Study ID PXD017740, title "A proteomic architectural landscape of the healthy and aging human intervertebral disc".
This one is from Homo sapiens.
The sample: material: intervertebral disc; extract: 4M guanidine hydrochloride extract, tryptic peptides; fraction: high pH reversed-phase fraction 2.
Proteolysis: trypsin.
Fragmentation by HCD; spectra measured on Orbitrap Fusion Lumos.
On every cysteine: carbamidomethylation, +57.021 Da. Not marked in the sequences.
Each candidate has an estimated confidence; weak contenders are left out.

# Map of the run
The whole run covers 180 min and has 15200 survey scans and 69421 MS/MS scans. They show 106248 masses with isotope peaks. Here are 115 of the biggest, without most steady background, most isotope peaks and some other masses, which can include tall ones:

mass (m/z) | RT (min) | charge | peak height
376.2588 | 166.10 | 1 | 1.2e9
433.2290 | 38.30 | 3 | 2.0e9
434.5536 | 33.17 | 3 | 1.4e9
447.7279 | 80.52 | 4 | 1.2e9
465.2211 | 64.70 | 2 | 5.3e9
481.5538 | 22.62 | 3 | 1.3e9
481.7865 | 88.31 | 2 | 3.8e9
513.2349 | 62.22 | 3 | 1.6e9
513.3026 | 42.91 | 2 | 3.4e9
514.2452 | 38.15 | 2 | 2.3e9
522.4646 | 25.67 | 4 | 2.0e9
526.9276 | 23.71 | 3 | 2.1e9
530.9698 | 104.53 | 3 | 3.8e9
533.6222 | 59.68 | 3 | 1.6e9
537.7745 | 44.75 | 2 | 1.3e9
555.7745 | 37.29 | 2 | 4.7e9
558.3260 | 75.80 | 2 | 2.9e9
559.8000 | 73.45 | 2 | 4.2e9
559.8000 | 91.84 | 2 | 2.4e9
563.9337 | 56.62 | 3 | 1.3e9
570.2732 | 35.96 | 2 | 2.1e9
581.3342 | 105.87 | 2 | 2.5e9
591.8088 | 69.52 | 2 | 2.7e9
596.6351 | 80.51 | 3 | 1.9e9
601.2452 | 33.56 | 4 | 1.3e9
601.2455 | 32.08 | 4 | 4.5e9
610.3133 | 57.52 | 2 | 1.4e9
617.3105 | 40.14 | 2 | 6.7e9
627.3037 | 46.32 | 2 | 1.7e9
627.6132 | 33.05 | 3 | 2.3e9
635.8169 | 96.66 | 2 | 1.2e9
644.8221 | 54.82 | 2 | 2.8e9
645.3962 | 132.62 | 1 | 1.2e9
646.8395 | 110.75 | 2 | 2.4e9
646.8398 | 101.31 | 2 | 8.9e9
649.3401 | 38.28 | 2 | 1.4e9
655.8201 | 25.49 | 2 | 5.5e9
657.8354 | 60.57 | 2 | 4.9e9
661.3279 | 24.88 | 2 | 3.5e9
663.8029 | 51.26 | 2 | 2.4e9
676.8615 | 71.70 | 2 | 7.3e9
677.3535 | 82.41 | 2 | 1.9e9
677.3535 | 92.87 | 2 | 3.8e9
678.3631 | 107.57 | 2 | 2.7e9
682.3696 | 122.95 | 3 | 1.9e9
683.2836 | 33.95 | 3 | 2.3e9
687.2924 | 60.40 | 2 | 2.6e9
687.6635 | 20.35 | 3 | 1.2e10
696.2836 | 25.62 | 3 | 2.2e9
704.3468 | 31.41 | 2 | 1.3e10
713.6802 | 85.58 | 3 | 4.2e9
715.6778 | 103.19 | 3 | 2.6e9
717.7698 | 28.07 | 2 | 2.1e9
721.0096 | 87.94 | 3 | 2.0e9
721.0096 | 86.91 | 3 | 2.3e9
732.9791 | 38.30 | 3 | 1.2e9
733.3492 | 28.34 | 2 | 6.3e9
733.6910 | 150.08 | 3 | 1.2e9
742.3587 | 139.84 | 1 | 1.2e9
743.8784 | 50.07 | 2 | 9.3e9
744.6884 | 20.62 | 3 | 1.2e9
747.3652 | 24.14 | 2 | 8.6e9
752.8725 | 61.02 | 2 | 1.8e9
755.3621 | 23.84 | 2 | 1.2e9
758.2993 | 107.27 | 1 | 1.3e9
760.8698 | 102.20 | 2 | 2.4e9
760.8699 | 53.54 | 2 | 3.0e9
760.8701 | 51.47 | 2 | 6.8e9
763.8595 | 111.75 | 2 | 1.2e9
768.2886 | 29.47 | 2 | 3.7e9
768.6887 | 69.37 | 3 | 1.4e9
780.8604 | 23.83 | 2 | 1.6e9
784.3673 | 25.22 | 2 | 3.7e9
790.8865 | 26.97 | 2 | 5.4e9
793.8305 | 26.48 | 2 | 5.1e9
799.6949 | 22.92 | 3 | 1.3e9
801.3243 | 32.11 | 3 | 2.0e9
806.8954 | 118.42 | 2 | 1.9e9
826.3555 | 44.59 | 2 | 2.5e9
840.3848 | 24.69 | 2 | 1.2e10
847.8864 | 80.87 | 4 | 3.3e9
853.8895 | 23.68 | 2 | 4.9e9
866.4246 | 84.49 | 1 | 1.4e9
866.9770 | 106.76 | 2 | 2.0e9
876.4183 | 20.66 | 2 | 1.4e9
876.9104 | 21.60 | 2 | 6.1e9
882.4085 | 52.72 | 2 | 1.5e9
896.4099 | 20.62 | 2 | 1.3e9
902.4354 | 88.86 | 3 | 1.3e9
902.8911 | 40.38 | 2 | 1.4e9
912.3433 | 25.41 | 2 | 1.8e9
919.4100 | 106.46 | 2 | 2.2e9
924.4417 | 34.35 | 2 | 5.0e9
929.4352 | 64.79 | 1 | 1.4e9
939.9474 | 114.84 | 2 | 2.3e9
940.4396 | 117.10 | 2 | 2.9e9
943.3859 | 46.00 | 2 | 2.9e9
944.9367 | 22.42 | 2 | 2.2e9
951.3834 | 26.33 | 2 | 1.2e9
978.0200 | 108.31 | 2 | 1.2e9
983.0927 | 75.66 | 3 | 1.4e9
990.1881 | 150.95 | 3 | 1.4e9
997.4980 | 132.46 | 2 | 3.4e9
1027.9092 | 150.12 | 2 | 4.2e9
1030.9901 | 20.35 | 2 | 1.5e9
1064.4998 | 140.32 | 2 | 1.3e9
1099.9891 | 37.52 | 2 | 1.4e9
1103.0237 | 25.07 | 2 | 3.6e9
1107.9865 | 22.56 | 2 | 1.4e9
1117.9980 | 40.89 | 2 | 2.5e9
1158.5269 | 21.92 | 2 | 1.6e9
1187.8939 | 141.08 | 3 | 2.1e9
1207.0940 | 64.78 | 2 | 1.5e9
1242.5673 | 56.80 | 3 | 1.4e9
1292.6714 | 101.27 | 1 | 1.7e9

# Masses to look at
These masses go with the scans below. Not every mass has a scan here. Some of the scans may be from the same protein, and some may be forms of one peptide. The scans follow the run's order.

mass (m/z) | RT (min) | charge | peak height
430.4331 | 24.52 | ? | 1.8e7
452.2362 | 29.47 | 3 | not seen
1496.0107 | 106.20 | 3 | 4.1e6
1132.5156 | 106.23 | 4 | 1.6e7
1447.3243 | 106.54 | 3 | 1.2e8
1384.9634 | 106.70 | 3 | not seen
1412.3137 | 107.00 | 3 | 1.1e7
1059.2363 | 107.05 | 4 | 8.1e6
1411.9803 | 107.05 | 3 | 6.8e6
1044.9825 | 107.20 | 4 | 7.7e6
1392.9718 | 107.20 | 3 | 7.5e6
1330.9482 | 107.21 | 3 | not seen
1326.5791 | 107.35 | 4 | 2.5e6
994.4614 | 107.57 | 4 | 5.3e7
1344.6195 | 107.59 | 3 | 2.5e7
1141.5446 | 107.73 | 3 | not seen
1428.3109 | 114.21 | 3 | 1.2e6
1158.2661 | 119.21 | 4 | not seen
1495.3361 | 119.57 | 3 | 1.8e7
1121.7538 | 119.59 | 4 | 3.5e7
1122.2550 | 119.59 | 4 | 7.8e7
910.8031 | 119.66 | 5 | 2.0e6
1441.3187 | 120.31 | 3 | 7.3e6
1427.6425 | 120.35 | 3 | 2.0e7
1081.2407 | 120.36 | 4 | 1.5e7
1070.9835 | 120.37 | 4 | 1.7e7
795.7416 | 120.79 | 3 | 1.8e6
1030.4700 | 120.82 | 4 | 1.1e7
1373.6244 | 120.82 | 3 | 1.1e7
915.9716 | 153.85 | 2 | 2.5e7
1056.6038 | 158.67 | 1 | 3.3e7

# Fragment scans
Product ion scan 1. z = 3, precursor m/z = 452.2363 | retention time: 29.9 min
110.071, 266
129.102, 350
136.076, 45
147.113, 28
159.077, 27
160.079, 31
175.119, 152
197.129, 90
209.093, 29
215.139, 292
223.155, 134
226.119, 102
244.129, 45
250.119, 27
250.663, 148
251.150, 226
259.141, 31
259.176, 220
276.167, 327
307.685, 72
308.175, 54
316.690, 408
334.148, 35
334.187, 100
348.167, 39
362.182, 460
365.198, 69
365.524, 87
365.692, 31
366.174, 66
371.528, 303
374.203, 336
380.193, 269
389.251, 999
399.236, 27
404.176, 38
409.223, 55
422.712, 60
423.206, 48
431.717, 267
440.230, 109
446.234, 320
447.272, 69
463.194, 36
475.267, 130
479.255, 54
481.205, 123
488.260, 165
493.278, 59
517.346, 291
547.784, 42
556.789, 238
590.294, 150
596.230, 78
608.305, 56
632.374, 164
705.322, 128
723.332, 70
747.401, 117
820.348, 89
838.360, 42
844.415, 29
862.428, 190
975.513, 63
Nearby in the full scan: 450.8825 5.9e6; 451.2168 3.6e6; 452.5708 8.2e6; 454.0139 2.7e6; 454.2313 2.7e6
Best hit: ELHLDN[Deamidated]N[Deamidated]KLTR
P(correct): 99%
Alternative assignments: none
Fragment assignments: 389.251: y3, 362.182: b3-H2O, 316.690: y5++, 374.203: y6++, 276.167: y2, 446.234: precursor-H2O+++, 371.528: y9+++, 215.139: a2, 517.346: y4, 380.193: b3, 431.717: y7++, 110.071: Imm-H, 556.789: y9++, 251.150: int(LH), 259.176: y4++, 862.428: y7, 488.260: y8++, 632.374: y5, 175.119: y1, 590.294: b5-H2O, 250.663: y4-NH3++, 223.155: int(LH-CO), 475.267: b4-H2O, 705.322: b6-H2O, 481.205: int(HLDN[Deamidated]), 747.401: y6, 820.348: b7-H2O, 307.685: y5-H2O++, 723.332: b6, 365.198: y6-H2O++, 975.513: y8, 422.712: y7-H2O++, 493.278: b4, 608.305: b5, 409.223: y10+++, 308.175: y5-NH3++, 479.255: y8-H2O++, 423.206: y7-NH3++, 244.129: int(N[Deamidated]K), 547.784: y9-H2O++, 838.360: b7, 259.141: y2-NH3, 365.692: y6-NH3++, 844.415: y7-H2O

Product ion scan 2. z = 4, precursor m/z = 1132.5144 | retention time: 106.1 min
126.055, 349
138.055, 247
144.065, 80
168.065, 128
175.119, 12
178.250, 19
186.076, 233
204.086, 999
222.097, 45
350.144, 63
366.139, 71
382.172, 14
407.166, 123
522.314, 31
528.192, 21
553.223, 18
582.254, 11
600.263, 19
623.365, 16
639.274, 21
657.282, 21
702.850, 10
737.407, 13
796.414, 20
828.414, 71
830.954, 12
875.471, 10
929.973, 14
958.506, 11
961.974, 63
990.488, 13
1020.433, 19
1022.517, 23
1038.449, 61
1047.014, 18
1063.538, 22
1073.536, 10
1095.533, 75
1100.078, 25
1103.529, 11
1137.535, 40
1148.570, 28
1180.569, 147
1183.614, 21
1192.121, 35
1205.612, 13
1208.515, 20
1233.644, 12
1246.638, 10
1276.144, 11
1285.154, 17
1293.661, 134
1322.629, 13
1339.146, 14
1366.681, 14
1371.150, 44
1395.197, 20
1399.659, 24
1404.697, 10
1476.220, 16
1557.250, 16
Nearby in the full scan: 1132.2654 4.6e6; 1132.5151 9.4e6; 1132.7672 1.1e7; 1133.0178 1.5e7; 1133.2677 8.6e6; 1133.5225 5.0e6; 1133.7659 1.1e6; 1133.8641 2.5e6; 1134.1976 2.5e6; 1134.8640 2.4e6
Best hit: no confident match

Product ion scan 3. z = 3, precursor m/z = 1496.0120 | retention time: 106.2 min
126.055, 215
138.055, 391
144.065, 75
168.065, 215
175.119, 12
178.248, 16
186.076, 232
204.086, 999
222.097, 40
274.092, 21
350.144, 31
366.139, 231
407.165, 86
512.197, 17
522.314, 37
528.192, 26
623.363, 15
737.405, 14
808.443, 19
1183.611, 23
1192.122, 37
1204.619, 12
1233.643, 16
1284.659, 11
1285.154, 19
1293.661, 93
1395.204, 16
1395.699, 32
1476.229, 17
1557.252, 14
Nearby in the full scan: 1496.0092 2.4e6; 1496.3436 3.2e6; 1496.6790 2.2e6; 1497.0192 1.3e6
Best hit: LGLSFNSISAVDNGSLANTPHLR with an N-glycan of about 2102 Da, composition not settled, taking the precursor as the M+1 isotope peak
P(correct): 90%
Alternative assignments: none
Fragment assignments: 204.086: HexNAc oxonium, 138.055: HexNAc fragment oxonium, 186.076: HexNAc-H2O oxonium, 366.139: HexHexNAc oxonium, 168.065: HexNAc-2H2O oxonium, 1293.661: Y1++, 144.065: HexNAc fragment oxonium, 1192.122: Y0++, 522.314: y4, 1395.699: Y2++ iso1, 528.192: Hex2HexNAc oxonium, 808.443: y7, 512.197: HexHexNAcFuc oxonium, 1476.229: Y3++, 1395.204: Y2++, 623.363: y5, 1557.252: Y4++, 737.405: y6, 1204.619: b12, 175.119: y1

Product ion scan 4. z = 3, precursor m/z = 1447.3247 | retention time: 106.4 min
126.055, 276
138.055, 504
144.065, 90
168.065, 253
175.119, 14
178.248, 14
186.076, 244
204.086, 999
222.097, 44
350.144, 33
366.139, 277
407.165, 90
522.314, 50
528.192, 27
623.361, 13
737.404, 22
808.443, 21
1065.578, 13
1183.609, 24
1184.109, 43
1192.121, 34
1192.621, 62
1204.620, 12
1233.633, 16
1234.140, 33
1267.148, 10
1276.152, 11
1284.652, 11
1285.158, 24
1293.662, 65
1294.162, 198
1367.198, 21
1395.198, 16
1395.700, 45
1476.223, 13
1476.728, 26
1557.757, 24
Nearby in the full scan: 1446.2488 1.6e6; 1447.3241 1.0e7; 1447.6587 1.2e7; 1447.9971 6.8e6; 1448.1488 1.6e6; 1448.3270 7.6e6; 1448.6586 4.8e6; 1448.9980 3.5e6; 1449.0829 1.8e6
Best hit: LGLSFNSISAVDNGSLANTPHLR, glycosylated (about 1956 Da of glycan, composition uncertain), taking the precursor as the M+1 isotope peak
P(correct): 90%
Alternative assignments: none
Fragment assignments: 204.086: HexNAc oxonium, 138.055: HexNAc fragment oxonium, 366.139: HexHexNAc oxonium, 168.065: HexNAc-2H2O oxonium, 186.076: HexNAc-H2O oxonium, 144.065: HexNAc fragment oxonium, 1293.662: Y1++, 1192.621: Y0++ iso1, 522.314: y4, 1395.700: Y2++ iso1, 1192.121: Y0++, 528.192: Hex2HexNAc oxonium, 1476.728: Y3++ iso1, 737.404: y6, 808.443: y7, 1395.198: Y2++, 175.119: y1, 1065.578: y10, 623.361: y5, 1476.223: Y3++, 1204.620: b12

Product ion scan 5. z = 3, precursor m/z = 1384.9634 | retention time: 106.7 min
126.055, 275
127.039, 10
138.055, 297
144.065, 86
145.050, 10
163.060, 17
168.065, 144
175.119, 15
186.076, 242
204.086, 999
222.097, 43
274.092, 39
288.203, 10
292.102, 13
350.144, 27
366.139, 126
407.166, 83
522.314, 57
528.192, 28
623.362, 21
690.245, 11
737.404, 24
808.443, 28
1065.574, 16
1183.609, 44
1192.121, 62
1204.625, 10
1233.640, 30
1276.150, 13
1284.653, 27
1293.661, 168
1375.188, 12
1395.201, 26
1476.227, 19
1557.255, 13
Best hit: LGLSFNSISAVDNGSLANTPHLR, glycosylated (about 1769 Da of glycan, composition uncertain), taking the precursor as the M+1 isotope peak
P(correct): 90%
Alternative assignments: none
Fragment assignments: 204.086: HexNAc oxonium, 138.055: HexNAc fragment oxonium, 186.076: HexNAc-H2O oxonium, 1293.661: Y1++, 168.065: HexNAc-2H2O oxonium, 366.139: HexHexNAc oxonium, 144.065: HexNAc fragment oxonium, 1192.121: Y0++, 522.314: y4, 528.192: Hex2HexNAc oxonium, 808.443: y7, 1395.201: Y2++, 737.404: y6, 623.362: y5, 1476.227: Y3++, 1065.574: y10, 175.119: y1, 1557.255: Y4++, 288.203: y2, 1204.625: b12

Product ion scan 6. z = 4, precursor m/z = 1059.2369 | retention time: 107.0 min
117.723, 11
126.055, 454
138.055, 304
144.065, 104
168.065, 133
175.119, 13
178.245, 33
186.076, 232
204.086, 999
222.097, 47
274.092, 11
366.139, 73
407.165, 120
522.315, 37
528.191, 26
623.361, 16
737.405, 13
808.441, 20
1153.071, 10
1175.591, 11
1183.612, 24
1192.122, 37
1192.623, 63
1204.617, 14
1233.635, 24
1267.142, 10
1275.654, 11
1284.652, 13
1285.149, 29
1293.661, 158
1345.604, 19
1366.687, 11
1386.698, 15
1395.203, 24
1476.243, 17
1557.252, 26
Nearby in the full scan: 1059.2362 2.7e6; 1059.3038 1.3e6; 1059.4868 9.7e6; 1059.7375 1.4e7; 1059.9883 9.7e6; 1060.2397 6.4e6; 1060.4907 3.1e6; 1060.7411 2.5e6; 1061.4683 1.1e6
Best hit: LGLSFNSISAVDN[Glycan:HexNAc6Hex3Fuc1]GSLANTPHLR
P(correct): 90%
Alternative assignments: none
Fragment assignments: 204.086: HexNAc oxonium, 138.055: HexNAc fragment oxonium, 186.076: HexNAc-H2O oxonium, 1293.661: Y1++, 168.065: HexNAc-2H2O oxonium, 144.065: HexNAc fragment oxonium, 366.139: HexHexNAc oxonium, 1192.623: Y0++ iso1, 1192.122: Y0++, 522.315: y4, 528.191: Hex2HexNAc oxonium, 1557.252: Y4++, 1395.203: Y2++, 808.441: y7, 623.361: y5, 1204.617: b12, 737.405: y6, 175.119: y1, 1366.687: Y1+Fuc++

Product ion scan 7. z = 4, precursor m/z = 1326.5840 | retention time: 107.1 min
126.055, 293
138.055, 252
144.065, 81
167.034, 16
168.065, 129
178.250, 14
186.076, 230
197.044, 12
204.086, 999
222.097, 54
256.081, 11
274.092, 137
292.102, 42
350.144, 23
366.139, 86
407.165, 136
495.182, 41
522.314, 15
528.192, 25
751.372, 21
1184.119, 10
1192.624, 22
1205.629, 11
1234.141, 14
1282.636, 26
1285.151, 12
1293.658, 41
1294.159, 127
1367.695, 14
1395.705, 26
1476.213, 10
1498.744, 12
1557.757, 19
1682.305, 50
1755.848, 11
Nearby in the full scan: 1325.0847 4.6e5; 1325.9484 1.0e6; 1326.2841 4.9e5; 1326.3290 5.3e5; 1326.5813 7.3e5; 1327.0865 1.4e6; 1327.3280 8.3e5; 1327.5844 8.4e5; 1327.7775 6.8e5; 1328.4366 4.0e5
Best hit: no confident match

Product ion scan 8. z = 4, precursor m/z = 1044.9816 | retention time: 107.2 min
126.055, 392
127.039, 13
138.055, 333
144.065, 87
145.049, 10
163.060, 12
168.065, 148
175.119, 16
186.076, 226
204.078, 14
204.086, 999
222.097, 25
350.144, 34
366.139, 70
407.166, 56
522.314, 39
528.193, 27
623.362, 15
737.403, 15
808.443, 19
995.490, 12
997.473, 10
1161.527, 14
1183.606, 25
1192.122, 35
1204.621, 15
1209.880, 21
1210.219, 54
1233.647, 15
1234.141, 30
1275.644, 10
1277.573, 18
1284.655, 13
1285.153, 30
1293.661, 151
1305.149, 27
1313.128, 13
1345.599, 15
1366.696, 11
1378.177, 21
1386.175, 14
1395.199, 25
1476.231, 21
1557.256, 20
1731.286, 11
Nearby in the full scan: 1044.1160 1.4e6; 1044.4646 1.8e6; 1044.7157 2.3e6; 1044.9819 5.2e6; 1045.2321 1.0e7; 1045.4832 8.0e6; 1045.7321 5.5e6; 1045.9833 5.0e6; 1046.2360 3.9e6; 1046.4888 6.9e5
Best hit: LGLSFNSISAVDNGSLANTPHLR, glycosylated (about 1794 Da of glycan, composition uncertain)
P(correct): 90%
Alternative assignments: none
Fragment assignments: 204.086: HexNAc oxonium, 138.055: HexNAc fragment oxonium, 186.076: HexNAc-H2O oxonium, 1293.661: Y1++, 168.065: HexNAc-2H2O oxonium, 144.065: HexNAc fragment oxonium, 366.139: HexHexNAc oxonium, 522.314: y4, 1192.122: Y0++, 528.193: Hex2HexNAc oxonium, 1395.199: Y2++, 1476.231: Y3++, 1557.256: Y4++, 808.443: y7, 175.119: y1, 737.403: y6, 623.362: y5, 1204.621: b12, 1366.696: Y1+Fuc++

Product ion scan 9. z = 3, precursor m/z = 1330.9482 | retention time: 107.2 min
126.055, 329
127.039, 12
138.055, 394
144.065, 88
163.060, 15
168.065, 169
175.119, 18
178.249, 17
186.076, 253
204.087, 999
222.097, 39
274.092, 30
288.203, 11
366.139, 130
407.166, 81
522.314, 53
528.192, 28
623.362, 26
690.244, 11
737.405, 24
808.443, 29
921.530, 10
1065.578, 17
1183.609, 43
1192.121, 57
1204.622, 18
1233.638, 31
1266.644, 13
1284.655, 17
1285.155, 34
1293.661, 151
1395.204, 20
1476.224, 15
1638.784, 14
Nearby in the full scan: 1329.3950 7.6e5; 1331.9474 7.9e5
Best hit: LGLSFNSISAVDNGSLANTPHLR with an N-glycan of about 1607 Da, composition not settled, taking the precursor as the M+1 isotope peak
P(correct): 90%
Alternative assignments: none
Fragment assignments: 204.087: HexNAc oxonium, 138.055: HexNAc fragment oxonium, 186.076: HexNAc-H2O oxonium, 168.065: HexNAc-2H2O oxonium, 1293.661: Y1++, 366.139: HexHexNAc oxonium, 144.065: HexNAc fragment oxonium, 1192.121: Y0++, 522.314: y4, 808.443: y7, 528.192: Hex2HexNAc oxonium, 623.362: y5, 737.405: y6, 1395.204: Y2++, 175.119: y1, 1204.622: b12, 1065.578: y10, 1476.224: Y3++, 288.203: y2, 921.530: y8

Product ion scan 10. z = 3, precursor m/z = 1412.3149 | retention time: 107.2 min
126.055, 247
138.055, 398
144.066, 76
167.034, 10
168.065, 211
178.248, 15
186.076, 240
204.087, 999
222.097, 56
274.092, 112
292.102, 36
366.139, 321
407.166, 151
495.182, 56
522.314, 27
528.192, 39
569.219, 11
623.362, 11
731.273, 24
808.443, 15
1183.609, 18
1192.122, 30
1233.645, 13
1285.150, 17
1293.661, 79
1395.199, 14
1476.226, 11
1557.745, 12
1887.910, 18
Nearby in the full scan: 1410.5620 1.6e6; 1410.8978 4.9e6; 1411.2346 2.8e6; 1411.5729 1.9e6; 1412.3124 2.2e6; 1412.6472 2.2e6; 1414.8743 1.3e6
Best hit: no reliable match

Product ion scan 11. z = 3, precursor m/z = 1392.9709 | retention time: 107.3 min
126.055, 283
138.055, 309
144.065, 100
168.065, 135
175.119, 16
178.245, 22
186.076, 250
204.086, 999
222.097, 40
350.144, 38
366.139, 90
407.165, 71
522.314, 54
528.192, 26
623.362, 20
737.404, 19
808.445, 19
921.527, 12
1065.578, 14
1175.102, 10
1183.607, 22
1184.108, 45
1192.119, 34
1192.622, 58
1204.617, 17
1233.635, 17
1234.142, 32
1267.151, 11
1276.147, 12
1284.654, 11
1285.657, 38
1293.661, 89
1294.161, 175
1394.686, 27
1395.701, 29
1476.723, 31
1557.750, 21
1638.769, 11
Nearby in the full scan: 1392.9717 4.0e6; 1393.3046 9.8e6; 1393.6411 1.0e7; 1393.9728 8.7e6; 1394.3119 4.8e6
Best hit: LGLSFNSISAVDNGSLANTPHLR plus an N-glycan near 1794 Da; its composition is open
P(correct): 90%
Alternative assignments: none
Fragment assignments: 204.086: HexNAc oxonium, 138.055: HexNAc fragment oxonium, 186.076: HexNAc-H2O oxonium, 1294.161: Y1++ iso1, 168.065: HexNAc-2H2O oxonium, 144.065: HexNAc fragment oxonium, 366.139: HexHexNAc oxonium, 1293.661: Y1++, 1192.622: Y0++ iso1, 522.314: y4, 1192.119: Y0++, 528.192: Hex2HexNAc oxonium, 623.362: y5, 737.404: y6, 808.445: y7, 1204.617: b12, 175.119: y1, 1065.578: y10, 921.527: y8

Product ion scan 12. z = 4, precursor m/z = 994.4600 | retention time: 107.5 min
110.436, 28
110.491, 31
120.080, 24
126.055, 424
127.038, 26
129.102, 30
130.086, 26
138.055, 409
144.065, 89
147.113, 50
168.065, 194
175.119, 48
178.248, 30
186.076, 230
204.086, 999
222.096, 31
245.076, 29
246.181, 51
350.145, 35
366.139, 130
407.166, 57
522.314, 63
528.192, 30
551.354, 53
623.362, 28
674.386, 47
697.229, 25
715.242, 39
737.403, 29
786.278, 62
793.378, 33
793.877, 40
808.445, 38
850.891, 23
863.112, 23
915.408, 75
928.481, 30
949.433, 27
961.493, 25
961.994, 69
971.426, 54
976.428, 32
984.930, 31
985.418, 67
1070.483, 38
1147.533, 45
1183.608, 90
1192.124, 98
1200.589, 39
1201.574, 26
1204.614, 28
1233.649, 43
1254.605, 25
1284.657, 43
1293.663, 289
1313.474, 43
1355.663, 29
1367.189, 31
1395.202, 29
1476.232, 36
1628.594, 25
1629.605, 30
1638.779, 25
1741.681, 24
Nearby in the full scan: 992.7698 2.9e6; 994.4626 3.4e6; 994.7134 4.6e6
Best hit: LGLSFNSISAVDNGSLANTPHLR carrying about 1591 Da of N-glycan of unsettled composition, taking the precursor as the M+1 isotope peak
P(correct): 90%
Alternative assignments: none
Fragment assignments: 204.086: HexNAc oxonium, 138.055: HexNAc fragment oxonium, 1293.663: Y1++, 186.076: HexNAc-H2O oxonium, 168.065: HexNAc-2H2O oxonium, 366.139: HexHexNAc oxonium, 1192.124: Y0++, 144.065: HexNAc fragment oxonium, 522.314: y4, 175.119: y1, 808.445: y7, 1476.232: Y3++, 528.192: Hex2HexNAc oxonium, 737.403: y6, 1395.202: Y2++, 1204.614: b12, 623.362: y5, 120.080: Imm-F

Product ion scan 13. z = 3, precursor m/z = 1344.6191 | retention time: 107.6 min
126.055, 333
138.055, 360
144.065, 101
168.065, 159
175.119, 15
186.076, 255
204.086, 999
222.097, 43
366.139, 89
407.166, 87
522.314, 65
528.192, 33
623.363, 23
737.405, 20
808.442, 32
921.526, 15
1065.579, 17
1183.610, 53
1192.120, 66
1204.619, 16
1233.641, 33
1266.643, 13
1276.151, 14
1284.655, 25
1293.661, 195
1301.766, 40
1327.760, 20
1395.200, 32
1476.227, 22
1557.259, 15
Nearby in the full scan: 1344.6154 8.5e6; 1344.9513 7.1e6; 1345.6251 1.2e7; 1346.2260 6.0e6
Best hit: LGLSFNSISAVDNGSLANTPHLR plus an N-glycan near 1648 Da; its composition is open, taking the precursor as the M+1 isotope peak
P(correct): 90%
Alternative assignments: none
Fragment assignments: 204.086: HexNAc oxonium, 138.055: HexNAc fragment oxonium, 186.076: HexNAc-H2O oxonium, 1293.661: Y1++, 168.065: HexNAc-2H2O oxonium, 144.065: HexNAc fragment oxonium, 366.139: HexHexNAc oxonium, 1192.120: Y0++, 522.314: y4, 528.192: Hex2HexNAc oxonium, 808.442: y7, 1395.200: Y2++, 623.363: y5, 1476.227: Y3++, 737.405: y6, 1065.579: y10, 1204.619: b12, 1557.259: Y4++, 175.119: y1, 921.526: y8

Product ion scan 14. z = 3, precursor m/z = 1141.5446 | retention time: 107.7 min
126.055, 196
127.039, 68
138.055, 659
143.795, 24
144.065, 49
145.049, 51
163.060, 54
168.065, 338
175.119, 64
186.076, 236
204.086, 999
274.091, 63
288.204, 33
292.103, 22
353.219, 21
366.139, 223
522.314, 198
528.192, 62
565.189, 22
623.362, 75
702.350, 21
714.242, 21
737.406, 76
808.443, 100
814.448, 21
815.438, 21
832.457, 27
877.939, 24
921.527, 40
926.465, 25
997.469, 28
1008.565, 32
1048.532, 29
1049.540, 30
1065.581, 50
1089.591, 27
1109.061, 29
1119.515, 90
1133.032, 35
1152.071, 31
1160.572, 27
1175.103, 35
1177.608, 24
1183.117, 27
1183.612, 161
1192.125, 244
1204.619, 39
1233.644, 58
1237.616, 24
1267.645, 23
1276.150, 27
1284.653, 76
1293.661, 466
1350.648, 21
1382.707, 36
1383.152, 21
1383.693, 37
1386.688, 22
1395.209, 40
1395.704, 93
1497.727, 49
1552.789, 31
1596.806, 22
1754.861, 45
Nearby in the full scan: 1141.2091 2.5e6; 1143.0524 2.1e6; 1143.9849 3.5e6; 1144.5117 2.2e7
Best hit: LGLSFNSISAVDNGSLANTPHLR with an N-glycan of about 1038 Da, composition not settled, taking the precursor as the M+1 isotope peak
P(correct): 90%
Alternative assignments: none
Fragment assignments: 204.086: HexNAc oxonium, 138.055: HexNAc fragment oxonium, 1293.661: Y1++, 168.065: HexNAc-2H2O oxonium, 1192.125: Y0++, 186.076: HexNAc-H2O oxonium, 366.139: HexHexNAc oxonium, 522.314: y4, 808.443: y7, 1395.704: Y2++ iso1, 737.406: y6, 623.362: y5, 175.119: y1, 528.192: Hex2HexNAc oxonium, 1065.581: y10, 144.065: HexNAc fragment oxonium, 921.527: y8, 1395.209: Y2++, 1204.619: b12, 288.204: y2, 1008.565: y9, 1048.532: b21++, 1089.591: b11, 832.457: b8, 353.219: b4-H2O, 702.350: b7-NH3, 814.448: b8-H2O

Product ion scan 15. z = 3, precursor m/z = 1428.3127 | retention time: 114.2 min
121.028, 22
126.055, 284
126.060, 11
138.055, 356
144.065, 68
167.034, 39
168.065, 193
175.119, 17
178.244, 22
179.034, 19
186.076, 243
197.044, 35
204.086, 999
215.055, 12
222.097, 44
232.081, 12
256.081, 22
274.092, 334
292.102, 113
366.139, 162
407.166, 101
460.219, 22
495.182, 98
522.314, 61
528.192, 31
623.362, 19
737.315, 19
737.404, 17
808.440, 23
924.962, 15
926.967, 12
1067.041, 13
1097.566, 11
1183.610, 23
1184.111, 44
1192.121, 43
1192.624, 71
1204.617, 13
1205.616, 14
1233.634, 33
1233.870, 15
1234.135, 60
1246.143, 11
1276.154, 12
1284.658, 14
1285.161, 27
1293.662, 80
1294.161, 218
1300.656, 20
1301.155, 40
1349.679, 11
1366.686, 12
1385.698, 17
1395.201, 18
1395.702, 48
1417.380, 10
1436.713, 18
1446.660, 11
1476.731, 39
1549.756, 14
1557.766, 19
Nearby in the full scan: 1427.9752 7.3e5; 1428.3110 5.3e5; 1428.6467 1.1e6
Best hit: LGLSFNSISAVDN[Glycan:HexNAc4Hex4Fuc1NeuAc1]GSLANTPHLR picked at isotope +2
P(correct): 90%
Alternative assignments: none
Fragment assignments: 204.086: HexNAc oxonium, 138.055: HexNAc fragment oxonium, 274.092: NeuAc-H2O oxonium, 186.076: HexNAc-H2O oxonium, 1294.161: Y1++ iso1, 168.065: HexNAc-2H2O oxonium, 366.139: HexHexNAc oxonium, 292.102: NeuAc oxonium, 1293.662: Y1++, 1192.624: Y0++ iso1, 144.065: HexNAc fragment oxonium, 522.314: y4, 1395.702: Y2++ iso1, 1192.121: Y0++, 528.192: Hex2HexNAc oxonium, 808.440: y7, 1300.656: b13-H2O, 623.362: y5, 1395.201: Y2++, 737.404: y6, 175.119: y1, 924.962: y18-NH3++, 1205.616: b12 iso1, 1204.617: b12, 1366.686: Y1+Fuc++

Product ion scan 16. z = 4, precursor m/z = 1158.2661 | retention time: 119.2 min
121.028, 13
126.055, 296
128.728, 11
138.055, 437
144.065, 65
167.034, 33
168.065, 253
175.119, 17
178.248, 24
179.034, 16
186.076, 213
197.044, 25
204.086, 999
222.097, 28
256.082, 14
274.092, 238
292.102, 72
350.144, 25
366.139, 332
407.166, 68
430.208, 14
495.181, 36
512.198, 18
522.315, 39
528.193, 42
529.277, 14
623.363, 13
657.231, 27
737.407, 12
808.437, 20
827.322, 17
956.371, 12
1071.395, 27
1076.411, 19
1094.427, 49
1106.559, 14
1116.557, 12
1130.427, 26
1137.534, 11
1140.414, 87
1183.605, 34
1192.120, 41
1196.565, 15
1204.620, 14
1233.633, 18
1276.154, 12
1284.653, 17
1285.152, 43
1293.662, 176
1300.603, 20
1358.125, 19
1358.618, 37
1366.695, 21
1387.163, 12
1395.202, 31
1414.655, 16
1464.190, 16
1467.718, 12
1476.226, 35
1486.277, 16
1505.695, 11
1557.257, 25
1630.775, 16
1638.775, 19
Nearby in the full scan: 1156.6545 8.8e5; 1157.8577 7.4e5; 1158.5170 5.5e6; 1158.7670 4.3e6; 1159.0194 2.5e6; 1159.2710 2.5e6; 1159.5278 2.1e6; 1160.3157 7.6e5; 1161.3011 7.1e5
Best hit: LGLSFNSISAVDNGSLANTPHLR plus an N-glycan near 2247 Da; its composition is open
P(correct): 90%
Alternative assignments: none
Fragment assignments: 204.086: HexNAc oxonium, 138.055: HexNAc fragment oxonium, 366.139: HexHexNAc oxonium, 168.065: HexNAc-2H2O oxonium, 274.092: NeuAc-H2O oxonium, 186.076: HexNAc-H2O oxonium, 1293.662: Y1++, 292.102: NeuAc oxonium, 144.065: HexNAc fragment oxonium, 528.193: Hex2HexNAc oxonium, 1192.120: Y0++, 522.315: y4, 1476.226: Y3++, 1395.202: Y2++, 657.231: HexHexNAcNeuAc oxonium, 1557.257: Y4++, 1366.695: Y1+Fuc++, 808.437: y7, 512.198: HexHexNAcFuc oxonium, 175.119: y1, 1204.620: b12, 623.363: y5, 737.407: y6

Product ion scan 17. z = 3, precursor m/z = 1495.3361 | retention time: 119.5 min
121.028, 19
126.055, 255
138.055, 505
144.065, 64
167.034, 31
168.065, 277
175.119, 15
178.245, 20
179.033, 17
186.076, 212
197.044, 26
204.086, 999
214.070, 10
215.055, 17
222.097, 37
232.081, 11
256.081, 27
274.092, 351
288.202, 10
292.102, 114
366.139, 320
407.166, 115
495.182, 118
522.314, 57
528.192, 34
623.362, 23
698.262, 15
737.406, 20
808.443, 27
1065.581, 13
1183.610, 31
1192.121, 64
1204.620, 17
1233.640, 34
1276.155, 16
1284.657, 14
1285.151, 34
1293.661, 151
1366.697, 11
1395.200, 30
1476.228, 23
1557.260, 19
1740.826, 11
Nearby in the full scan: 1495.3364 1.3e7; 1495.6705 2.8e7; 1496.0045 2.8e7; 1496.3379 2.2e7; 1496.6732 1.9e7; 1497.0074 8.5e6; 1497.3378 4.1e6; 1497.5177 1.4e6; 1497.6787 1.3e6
Best hit: LGLSFNSISAVDN[Glycan:HexNAc5Hex4Fuc1NeuAc1]GSLANTPHLR
P(correct): 90%
Alternative assignments: none
Fragment assignments: 204.086: HexNAc oxonium, 138.055: HexNAc fragment oxonium, 274.092: NeuAc-H2O oxonium, 366.139: HexHexNAc oxonium, 168.065: HexNAc-2H2O oxonium, 186.076: HexNAc-H2O oxonium, 1293.661: Y1++, 292.102: NeuAc oxonium, 144.065: HexNAc fragment oxonium, 1192.121: Y0++, 522.314: y4, 528.192: Hex2HexNAc oxonium, 1395.200: Y2++, 808.443: y7, 1476.228: Y3++, 623.362: y5, 737.406: y6, 1557.260: Y4++, 1204.620: b12, 175.119: y1, 1065.581: y10, 1366.697: Y1+Fuc++, 288.202: y2

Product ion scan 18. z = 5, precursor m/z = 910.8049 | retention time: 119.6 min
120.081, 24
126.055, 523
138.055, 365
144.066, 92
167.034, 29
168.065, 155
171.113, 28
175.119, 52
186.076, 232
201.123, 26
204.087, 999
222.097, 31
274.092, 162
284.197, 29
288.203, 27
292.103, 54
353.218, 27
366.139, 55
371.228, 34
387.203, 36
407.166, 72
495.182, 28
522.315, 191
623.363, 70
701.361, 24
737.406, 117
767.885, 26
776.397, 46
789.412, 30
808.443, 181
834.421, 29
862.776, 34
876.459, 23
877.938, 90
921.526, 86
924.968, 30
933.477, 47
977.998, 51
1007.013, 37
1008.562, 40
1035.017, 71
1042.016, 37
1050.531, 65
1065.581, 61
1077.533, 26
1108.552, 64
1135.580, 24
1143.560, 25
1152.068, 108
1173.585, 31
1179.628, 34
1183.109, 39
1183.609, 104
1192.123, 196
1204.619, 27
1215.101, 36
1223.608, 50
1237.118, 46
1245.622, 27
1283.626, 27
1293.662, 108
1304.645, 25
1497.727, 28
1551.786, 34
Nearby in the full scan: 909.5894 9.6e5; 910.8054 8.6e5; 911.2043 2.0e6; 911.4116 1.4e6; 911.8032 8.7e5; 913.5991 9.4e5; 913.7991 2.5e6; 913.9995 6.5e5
Best hit: LGLSFNSISAVDNGSLANTPHLR, glycosylated (about 2165 Da of glycan, composition uncertain), taking the precursor as the M+2 isotope peak
P(correct): 90%
Alternative assignments: none
Fragment assignments: 204.087: HexNAc oxonium, 138.055: HexNAc fragment oxonium, 186.076: HexNAc-H2O oxonium, 1192.123: Y0++, 522.315: y4, 808.443: y7, 274.092: NeuAc-H2O oxonium, 168.065: HexNAc-2H2O oxonium, 737.406: y6, 1293.662: Y1++, 144.066: HexNAc fragment oxonium, 921.526: y8, 623.363: y5, 1050.531: y20++, 1065.581: y10, 366.139: HexHexNAc oxonium, 292.103: NeuAc oxonium, 175.119: y1, 933.477: y18++, 776.397: y15++, 1008.562: y9, 1042.016: y20-NH3++, 1007.013: y19++, 1551.786: y15, 371.228: b4, 1179.628: y11, 862.776: Y1+++, 924.968: y18-NH3++, 284.197: b3, 171.113: b2, 1204.619: b12, 288.203: y2, 353.218: b4-H2O, 767.885: y15-NH3++, 201.123: int(LS), 701.361: b7-H2O, 120.081: Imm-F, 1135.580: y22++, 876.459: y17++

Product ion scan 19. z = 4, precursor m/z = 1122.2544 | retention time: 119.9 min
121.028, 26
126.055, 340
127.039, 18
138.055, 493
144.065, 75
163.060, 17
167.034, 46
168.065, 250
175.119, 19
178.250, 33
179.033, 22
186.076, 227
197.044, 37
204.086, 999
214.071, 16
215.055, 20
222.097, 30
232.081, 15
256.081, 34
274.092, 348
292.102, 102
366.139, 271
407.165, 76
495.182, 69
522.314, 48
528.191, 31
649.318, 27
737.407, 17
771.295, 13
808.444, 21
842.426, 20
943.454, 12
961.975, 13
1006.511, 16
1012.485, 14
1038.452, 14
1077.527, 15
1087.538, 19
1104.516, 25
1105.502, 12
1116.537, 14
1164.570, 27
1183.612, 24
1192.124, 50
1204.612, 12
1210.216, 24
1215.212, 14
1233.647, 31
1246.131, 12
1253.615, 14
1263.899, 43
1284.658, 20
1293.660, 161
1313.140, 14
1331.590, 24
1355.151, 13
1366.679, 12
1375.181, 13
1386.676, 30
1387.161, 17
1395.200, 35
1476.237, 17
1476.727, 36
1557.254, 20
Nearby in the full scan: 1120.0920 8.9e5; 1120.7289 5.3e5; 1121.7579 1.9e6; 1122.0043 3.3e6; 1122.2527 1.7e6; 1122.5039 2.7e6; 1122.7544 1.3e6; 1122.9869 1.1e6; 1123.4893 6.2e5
Best hit: LGLSFNSISAVDN[Glycan:HexNAc5Hex4Fuc1NeuAc1]GSLANTPHLR picked at isotope +2
P(correct): 90%
Alternative assignments: none
Fragment assignments: 204.086: HexNAc oxonium, 138.055: HexNAc fragment oxonium, 274.092: NeuAc-H2O oxonium, 366.139: HexHexNAc oxonium, 168.065: HexNAc-2H2O oxonium, 186.076: HexNAc-H2O oxonium, 1293.660: Y1++, 292.102: NeuAc oxonium, 144.065: HexNAc fragment oxonium, 1192.124: Y0++, 522.314: y4, 1476.727: Y3++ iso1, 1395.200: Y2++, 528.191: Hex2HexNAc oxonium, 808.444: y7, 1557.254: Y4++, 175.119: y1, 1476.237: Y3++, 737.407: y6, 1204.612: b12, 1366.679: Y1+Fuc++

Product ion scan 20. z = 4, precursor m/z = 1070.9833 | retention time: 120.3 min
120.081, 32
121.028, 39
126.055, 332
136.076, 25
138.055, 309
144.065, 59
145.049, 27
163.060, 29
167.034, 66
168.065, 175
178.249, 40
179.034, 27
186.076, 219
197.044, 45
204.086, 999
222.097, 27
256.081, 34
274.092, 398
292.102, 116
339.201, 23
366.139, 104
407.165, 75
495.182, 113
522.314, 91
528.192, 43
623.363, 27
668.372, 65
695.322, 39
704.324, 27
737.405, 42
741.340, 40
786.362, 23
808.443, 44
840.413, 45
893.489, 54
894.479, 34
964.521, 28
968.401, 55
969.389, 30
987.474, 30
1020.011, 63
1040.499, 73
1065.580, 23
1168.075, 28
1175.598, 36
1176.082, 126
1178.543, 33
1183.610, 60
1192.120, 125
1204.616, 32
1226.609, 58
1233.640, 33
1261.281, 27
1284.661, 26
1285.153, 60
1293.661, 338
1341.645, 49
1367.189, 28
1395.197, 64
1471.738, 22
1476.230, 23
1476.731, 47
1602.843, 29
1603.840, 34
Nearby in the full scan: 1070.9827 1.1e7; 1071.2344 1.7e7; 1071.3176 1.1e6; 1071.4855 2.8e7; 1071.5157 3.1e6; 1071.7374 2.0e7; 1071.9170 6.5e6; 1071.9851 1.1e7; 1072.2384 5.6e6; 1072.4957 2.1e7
Best hit: LGLSFNSISAVDNGSLANTPHLR with an N-glycan of about 1898 Da, composition not settled
P(correct): 90%
Alternative assignments: none
Fragment assignments: 204.086: HexNAc oxonium, 274.092: NeuAc-H2O oxonium, 1293.661: Y1++, 138.055: HexNAc fragment oxonium, 186.076: HexNAc-H2O oxonium, 168.065: HexNAc-2H2O oxonium, 1192.120: Y0++, 292.102: NeuAc oxonium, 366.139: HexHexNAc oxonium, 522.314: y4, 1395.197: Y2++, 144.065: HexNAc fragment oxonium, 1476.731: Y3++ iso1, 808.443: y7, 528.192: Hex2HexNAc oxonium, 737.405: y6, 1204.616: b12, 120.081: Imm-F, 623.363: y5, 1065.580: y10, 1476.230: Y3++

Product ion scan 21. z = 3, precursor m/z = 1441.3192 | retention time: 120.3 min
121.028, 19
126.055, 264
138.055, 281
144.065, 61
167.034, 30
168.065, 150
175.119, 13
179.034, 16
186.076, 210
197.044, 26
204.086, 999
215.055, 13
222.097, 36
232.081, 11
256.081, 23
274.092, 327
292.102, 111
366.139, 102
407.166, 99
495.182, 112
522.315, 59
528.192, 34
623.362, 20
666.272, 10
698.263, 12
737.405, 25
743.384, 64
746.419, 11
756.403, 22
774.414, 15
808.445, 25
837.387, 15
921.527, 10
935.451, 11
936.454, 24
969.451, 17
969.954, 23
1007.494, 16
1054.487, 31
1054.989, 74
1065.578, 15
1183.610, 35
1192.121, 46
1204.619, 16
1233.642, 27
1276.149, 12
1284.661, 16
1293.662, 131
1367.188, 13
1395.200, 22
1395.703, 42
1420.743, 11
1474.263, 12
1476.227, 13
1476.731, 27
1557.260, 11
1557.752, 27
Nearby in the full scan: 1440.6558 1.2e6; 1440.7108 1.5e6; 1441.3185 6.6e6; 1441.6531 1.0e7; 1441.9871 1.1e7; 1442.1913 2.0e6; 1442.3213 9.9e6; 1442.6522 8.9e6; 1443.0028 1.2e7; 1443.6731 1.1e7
Best hit: LGLSFNSISAVDNGSLANTPHLR carrying about 1939 Da of N-glycan of unsettled composition
P(correct): 90%
Alternative assignments: none
Fragment assignments: 204.086: HexNAc oxonium, 274.092: NeuAc-H2O oxonium, 138.055: HexNAc fragment oxonium, 186.076: HexNAc-H2O oxonium, 168.065: HexNAc-2H2O oxonium, 1293.662: Y1++, 292.102: NeuAc oxonium, 366.139: HexHexNAc oxonium, 144.065: HexNAc fragment oxonium, 522.315: y4, 1192.121: Y0++, 1395.703: Y2++ iso1, 528.192: Hex2HexNAc oxonium, 1557.752: Y4++ iso1, 1476.731: Y3++ iso1, 808.445: y7, 737.405: y6, 1395.200: Y2++, 623.362: y5, 1204.619: b12, 1065.578: y10, 175.119: y1, 1476.227: Y3++, 1557.260: Y4++, 921.527: y8

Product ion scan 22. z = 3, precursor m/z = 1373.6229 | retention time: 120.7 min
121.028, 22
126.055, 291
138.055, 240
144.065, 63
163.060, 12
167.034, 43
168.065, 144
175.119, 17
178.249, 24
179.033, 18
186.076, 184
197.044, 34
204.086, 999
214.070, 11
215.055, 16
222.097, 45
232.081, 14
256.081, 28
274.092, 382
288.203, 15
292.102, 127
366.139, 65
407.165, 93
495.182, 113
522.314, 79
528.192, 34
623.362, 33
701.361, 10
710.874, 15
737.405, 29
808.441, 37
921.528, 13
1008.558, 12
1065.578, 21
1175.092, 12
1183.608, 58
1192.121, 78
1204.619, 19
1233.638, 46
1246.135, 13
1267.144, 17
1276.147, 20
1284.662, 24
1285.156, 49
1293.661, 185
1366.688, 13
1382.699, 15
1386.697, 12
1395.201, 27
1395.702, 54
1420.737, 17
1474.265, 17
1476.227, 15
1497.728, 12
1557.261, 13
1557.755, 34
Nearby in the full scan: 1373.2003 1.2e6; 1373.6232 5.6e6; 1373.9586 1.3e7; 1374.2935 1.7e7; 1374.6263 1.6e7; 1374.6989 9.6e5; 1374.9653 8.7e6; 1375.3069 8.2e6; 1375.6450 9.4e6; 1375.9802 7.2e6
Best hit: LGLSFNSISAVDN[Glycan:HexNAc4Hex3Fuc1NeuAc1]GSLANTPHLR
P(correct): 90%
Alternative assignments: none
Fragment assignments: 204.086: HexNAc oxonium, 274.092: NeuAc-H2O oxonium, 138.055: HexNAc fragment oxonium, 1293.661: Y1++, 186.076: HexNAc-H2O oxonium, 168.065: HexNAc-2H2O oxonium, 292.102: NeuAc oxonium, 522.314: y4, 1192.121: Y0++, 366.139: HexHexNAc oxonium, 144.065: HexNAc fragment oxonium, 1395.702: Y2++ iso1, 808.441: y7, 1557.755: Y4++ iso1, 528.192: Hex2HexNAc oxonium, 623.362: y5, 737.405: y6, 1395.201: Y2++, 1065.578: y10, 1204.619: b12, 175.119: y1, 1476.227: Y3++, 288.203: y2, 921.528: y8, 1557.261: Y4++, 1366.688: Y1+Fuc++, 1008.558: y9, 701.361: b7-H2O

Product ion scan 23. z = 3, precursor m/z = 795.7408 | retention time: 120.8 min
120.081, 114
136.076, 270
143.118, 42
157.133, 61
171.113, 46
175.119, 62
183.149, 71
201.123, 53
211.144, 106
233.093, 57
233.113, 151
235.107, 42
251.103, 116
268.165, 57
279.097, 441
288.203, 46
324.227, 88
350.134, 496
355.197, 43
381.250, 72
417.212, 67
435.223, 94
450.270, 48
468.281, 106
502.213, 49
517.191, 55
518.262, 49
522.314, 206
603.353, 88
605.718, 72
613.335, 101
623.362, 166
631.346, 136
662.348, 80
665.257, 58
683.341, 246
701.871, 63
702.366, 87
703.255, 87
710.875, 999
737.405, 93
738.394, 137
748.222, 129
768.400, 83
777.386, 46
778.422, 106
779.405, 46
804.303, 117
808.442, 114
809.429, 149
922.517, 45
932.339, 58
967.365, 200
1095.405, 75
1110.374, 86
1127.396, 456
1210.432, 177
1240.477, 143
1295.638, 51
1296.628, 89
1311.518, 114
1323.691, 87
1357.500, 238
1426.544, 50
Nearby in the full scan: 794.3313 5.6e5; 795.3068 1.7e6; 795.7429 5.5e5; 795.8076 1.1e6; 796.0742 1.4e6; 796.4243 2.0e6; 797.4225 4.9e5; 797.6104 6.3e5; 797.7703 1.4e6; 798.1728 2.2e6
Best hit: LGLSFNSISAVDN[Deamidated]GSLAN[Deamidated]TPHLR
P(correct): 65%
Alternative assignments: another sequence or form (prob. 35%)
Fragment assignments: 522.314: y4, 623.362: y5, 809.429: y7, 738.394: y6, 120.081: Imm-F, 1296.628: y12, 175.119: y1, 288.203: y2, 171.113: b2, 777.386: y15++, 922.517: y8, 143.118: a2

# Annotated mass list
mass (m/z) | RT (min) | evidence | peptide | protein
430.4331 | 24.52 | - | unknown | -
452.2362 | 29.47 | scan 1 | ELHLDN[Deamidated]N[Deamidated]KLTR | DCN
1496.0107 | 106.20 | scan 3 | LGLSFNSISAVDNGSLANTPHLR carrying about 2102 Da of N-glycan of unsettled composition, taking the precursor as the M+1 isotope peak | DCN
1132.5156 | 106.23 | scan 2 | unknown | -
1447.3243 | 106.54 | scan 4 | LGLSFNSISAVDNGSLANTPHLR carrying about 1956 Da of N-glycan of unsettled composition, taking the precursor as the M+1 isotope peak | DCN
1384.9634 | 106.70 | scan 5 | LGLSFNSISAVDNGSLANTPHLR plus an N-glycan near 1769 Da; its composition is open, taking the precursor as the M+1 isotope peak | DCN
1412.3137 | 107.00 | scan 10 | unknown | -
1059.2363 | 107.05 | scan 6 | LGLSFNSISAVDN[Glycan:HexNAc6Hex3Fuc1]GSLANTPHLR | DCN
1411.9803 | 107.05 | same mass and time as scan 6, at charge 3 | LGLSFNSISAVDN[Glycan:HexNAc6Hex3Fuc1]GSLANTPHLR | DCN
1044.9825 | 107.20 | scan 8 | LGLSFNSISAVDNGSLANTPHLR, glycosylated (about 1794 Da of glycan, composition uncertain) | DCN
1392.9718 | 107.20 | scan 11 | LGLSFNSISAVDNGSLANTPHLR with an N-glycan of about 1794 Da, composition not settled | DCN
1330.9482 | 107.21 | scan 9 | LGLSFNSISAVDNGSLANTPHLR, glycosylated (about 1607 Da of glycan, composition uncertain), taking the precursor as the M+1 isotope peak | DCN
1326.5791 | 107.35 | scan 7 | unknown | -
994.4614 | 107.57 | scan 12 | LGLSFNSISAVDNGSLANTPHLR carrying about 1591 Da of N-glycan of unsettled composition, taking the precursor as the M+1 isotope peak | DCN
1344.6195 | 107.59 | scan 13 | LGLSFNSISAVDNGSLANTPHLR, glycosylated (about 1648 Da of glycan, composition uncertain), taking the precursor as the M+1 isotope peak | DCN
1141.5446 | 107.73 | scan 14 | LGLSFNSISAVDNGSLANTPHLR with an N-glycan of about 1038 Da, composition not settled, taking the precursor as the M+1 isotope peak | DCN
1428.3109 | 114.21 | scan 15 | LGLSFNSISAVDN[Glycan:HexNAc4Hex4Fuc1NeuAc1]GSLANTPHLR picked at isotope +2 | DCN
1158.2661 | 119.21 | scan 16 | LGLSFNSISAVDNGSLANTPHLR with an N-glycan of about 2247 Da, composition not settled | DCN
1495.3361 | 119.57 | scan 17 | LGLSFNSISAVDN[Glycan:HexNAc5Hex4Fuc1NeuAc1]GSLANTPHLR | DCN
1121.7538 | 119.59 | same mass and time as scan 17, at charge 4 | LGLSFNSISAVDN[Glycan:HexNAc5Hex4Fuc1NeuAc1]GSLANTPHLR | DCN
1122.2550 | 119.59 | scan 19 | LGLSFNSISAVDN[Glycan:HexNAc5Hex4Fuc1NeuAc1]GSLANTPHLR picked at isotope +2 | DCN
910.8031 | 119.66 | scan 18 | LGLSFNSISAVDNGSLANTPHLR with an N-glycan of about 2165 Da, composition not settled, taking the precursor as the M+2 isotope peak | DCN
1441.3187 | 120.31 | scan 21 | LGLSFNSISAVDNGSLANTPHLR, glycosylated (about 1939 Da of glycan, composition uncertain) | DCN
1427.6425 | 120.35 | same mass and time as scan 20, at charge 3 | LGLSFNSISAVDNGSLANTPHLR plus an N-glycan near 1898 Da; its composition is open | DCN
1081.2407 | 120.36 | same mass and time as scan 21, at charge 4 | LGLSFNSISAVDNGSLANTPHLR plus an N-glycan near 1939 Da; its composition is open | DCN
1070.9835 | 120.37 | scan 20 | LGLSFNSISAVDNGSLANTPHLR carrying about 1898 Da of N-glycan of unsettled composition | DCN
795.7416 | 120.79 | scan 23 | LGLSFNSISAVDN[Deamidated]GSLAN[Deamidated]TPHLR (uncertain) | DCN, if the peptide is right
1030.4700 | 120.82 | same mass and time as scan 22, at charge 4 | LGLSFNSISAVDN[Glycan:HexNAc4Hex3Fuc1NeuAc1]GSLANTPHLR | DCN
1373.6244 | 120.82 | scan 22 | LGLSFNSISAVDN[Glycan:HexNAc4Hex3Fuc1NeuAc1]GSLANTPHLR | DCN
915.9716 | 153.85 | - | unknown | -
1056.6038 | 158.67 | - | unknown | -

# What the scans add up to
- Scans 1, 3, 4, 5, 6, 8, 9, 11, 12, 13, 14, 15, 16, 17, 18, 19, 20, 21 and 22: 2 peptides of Decorin (DCN, P07585). These scans cover residues 250-283 of its 359 residues. Scan 23 may belong here too.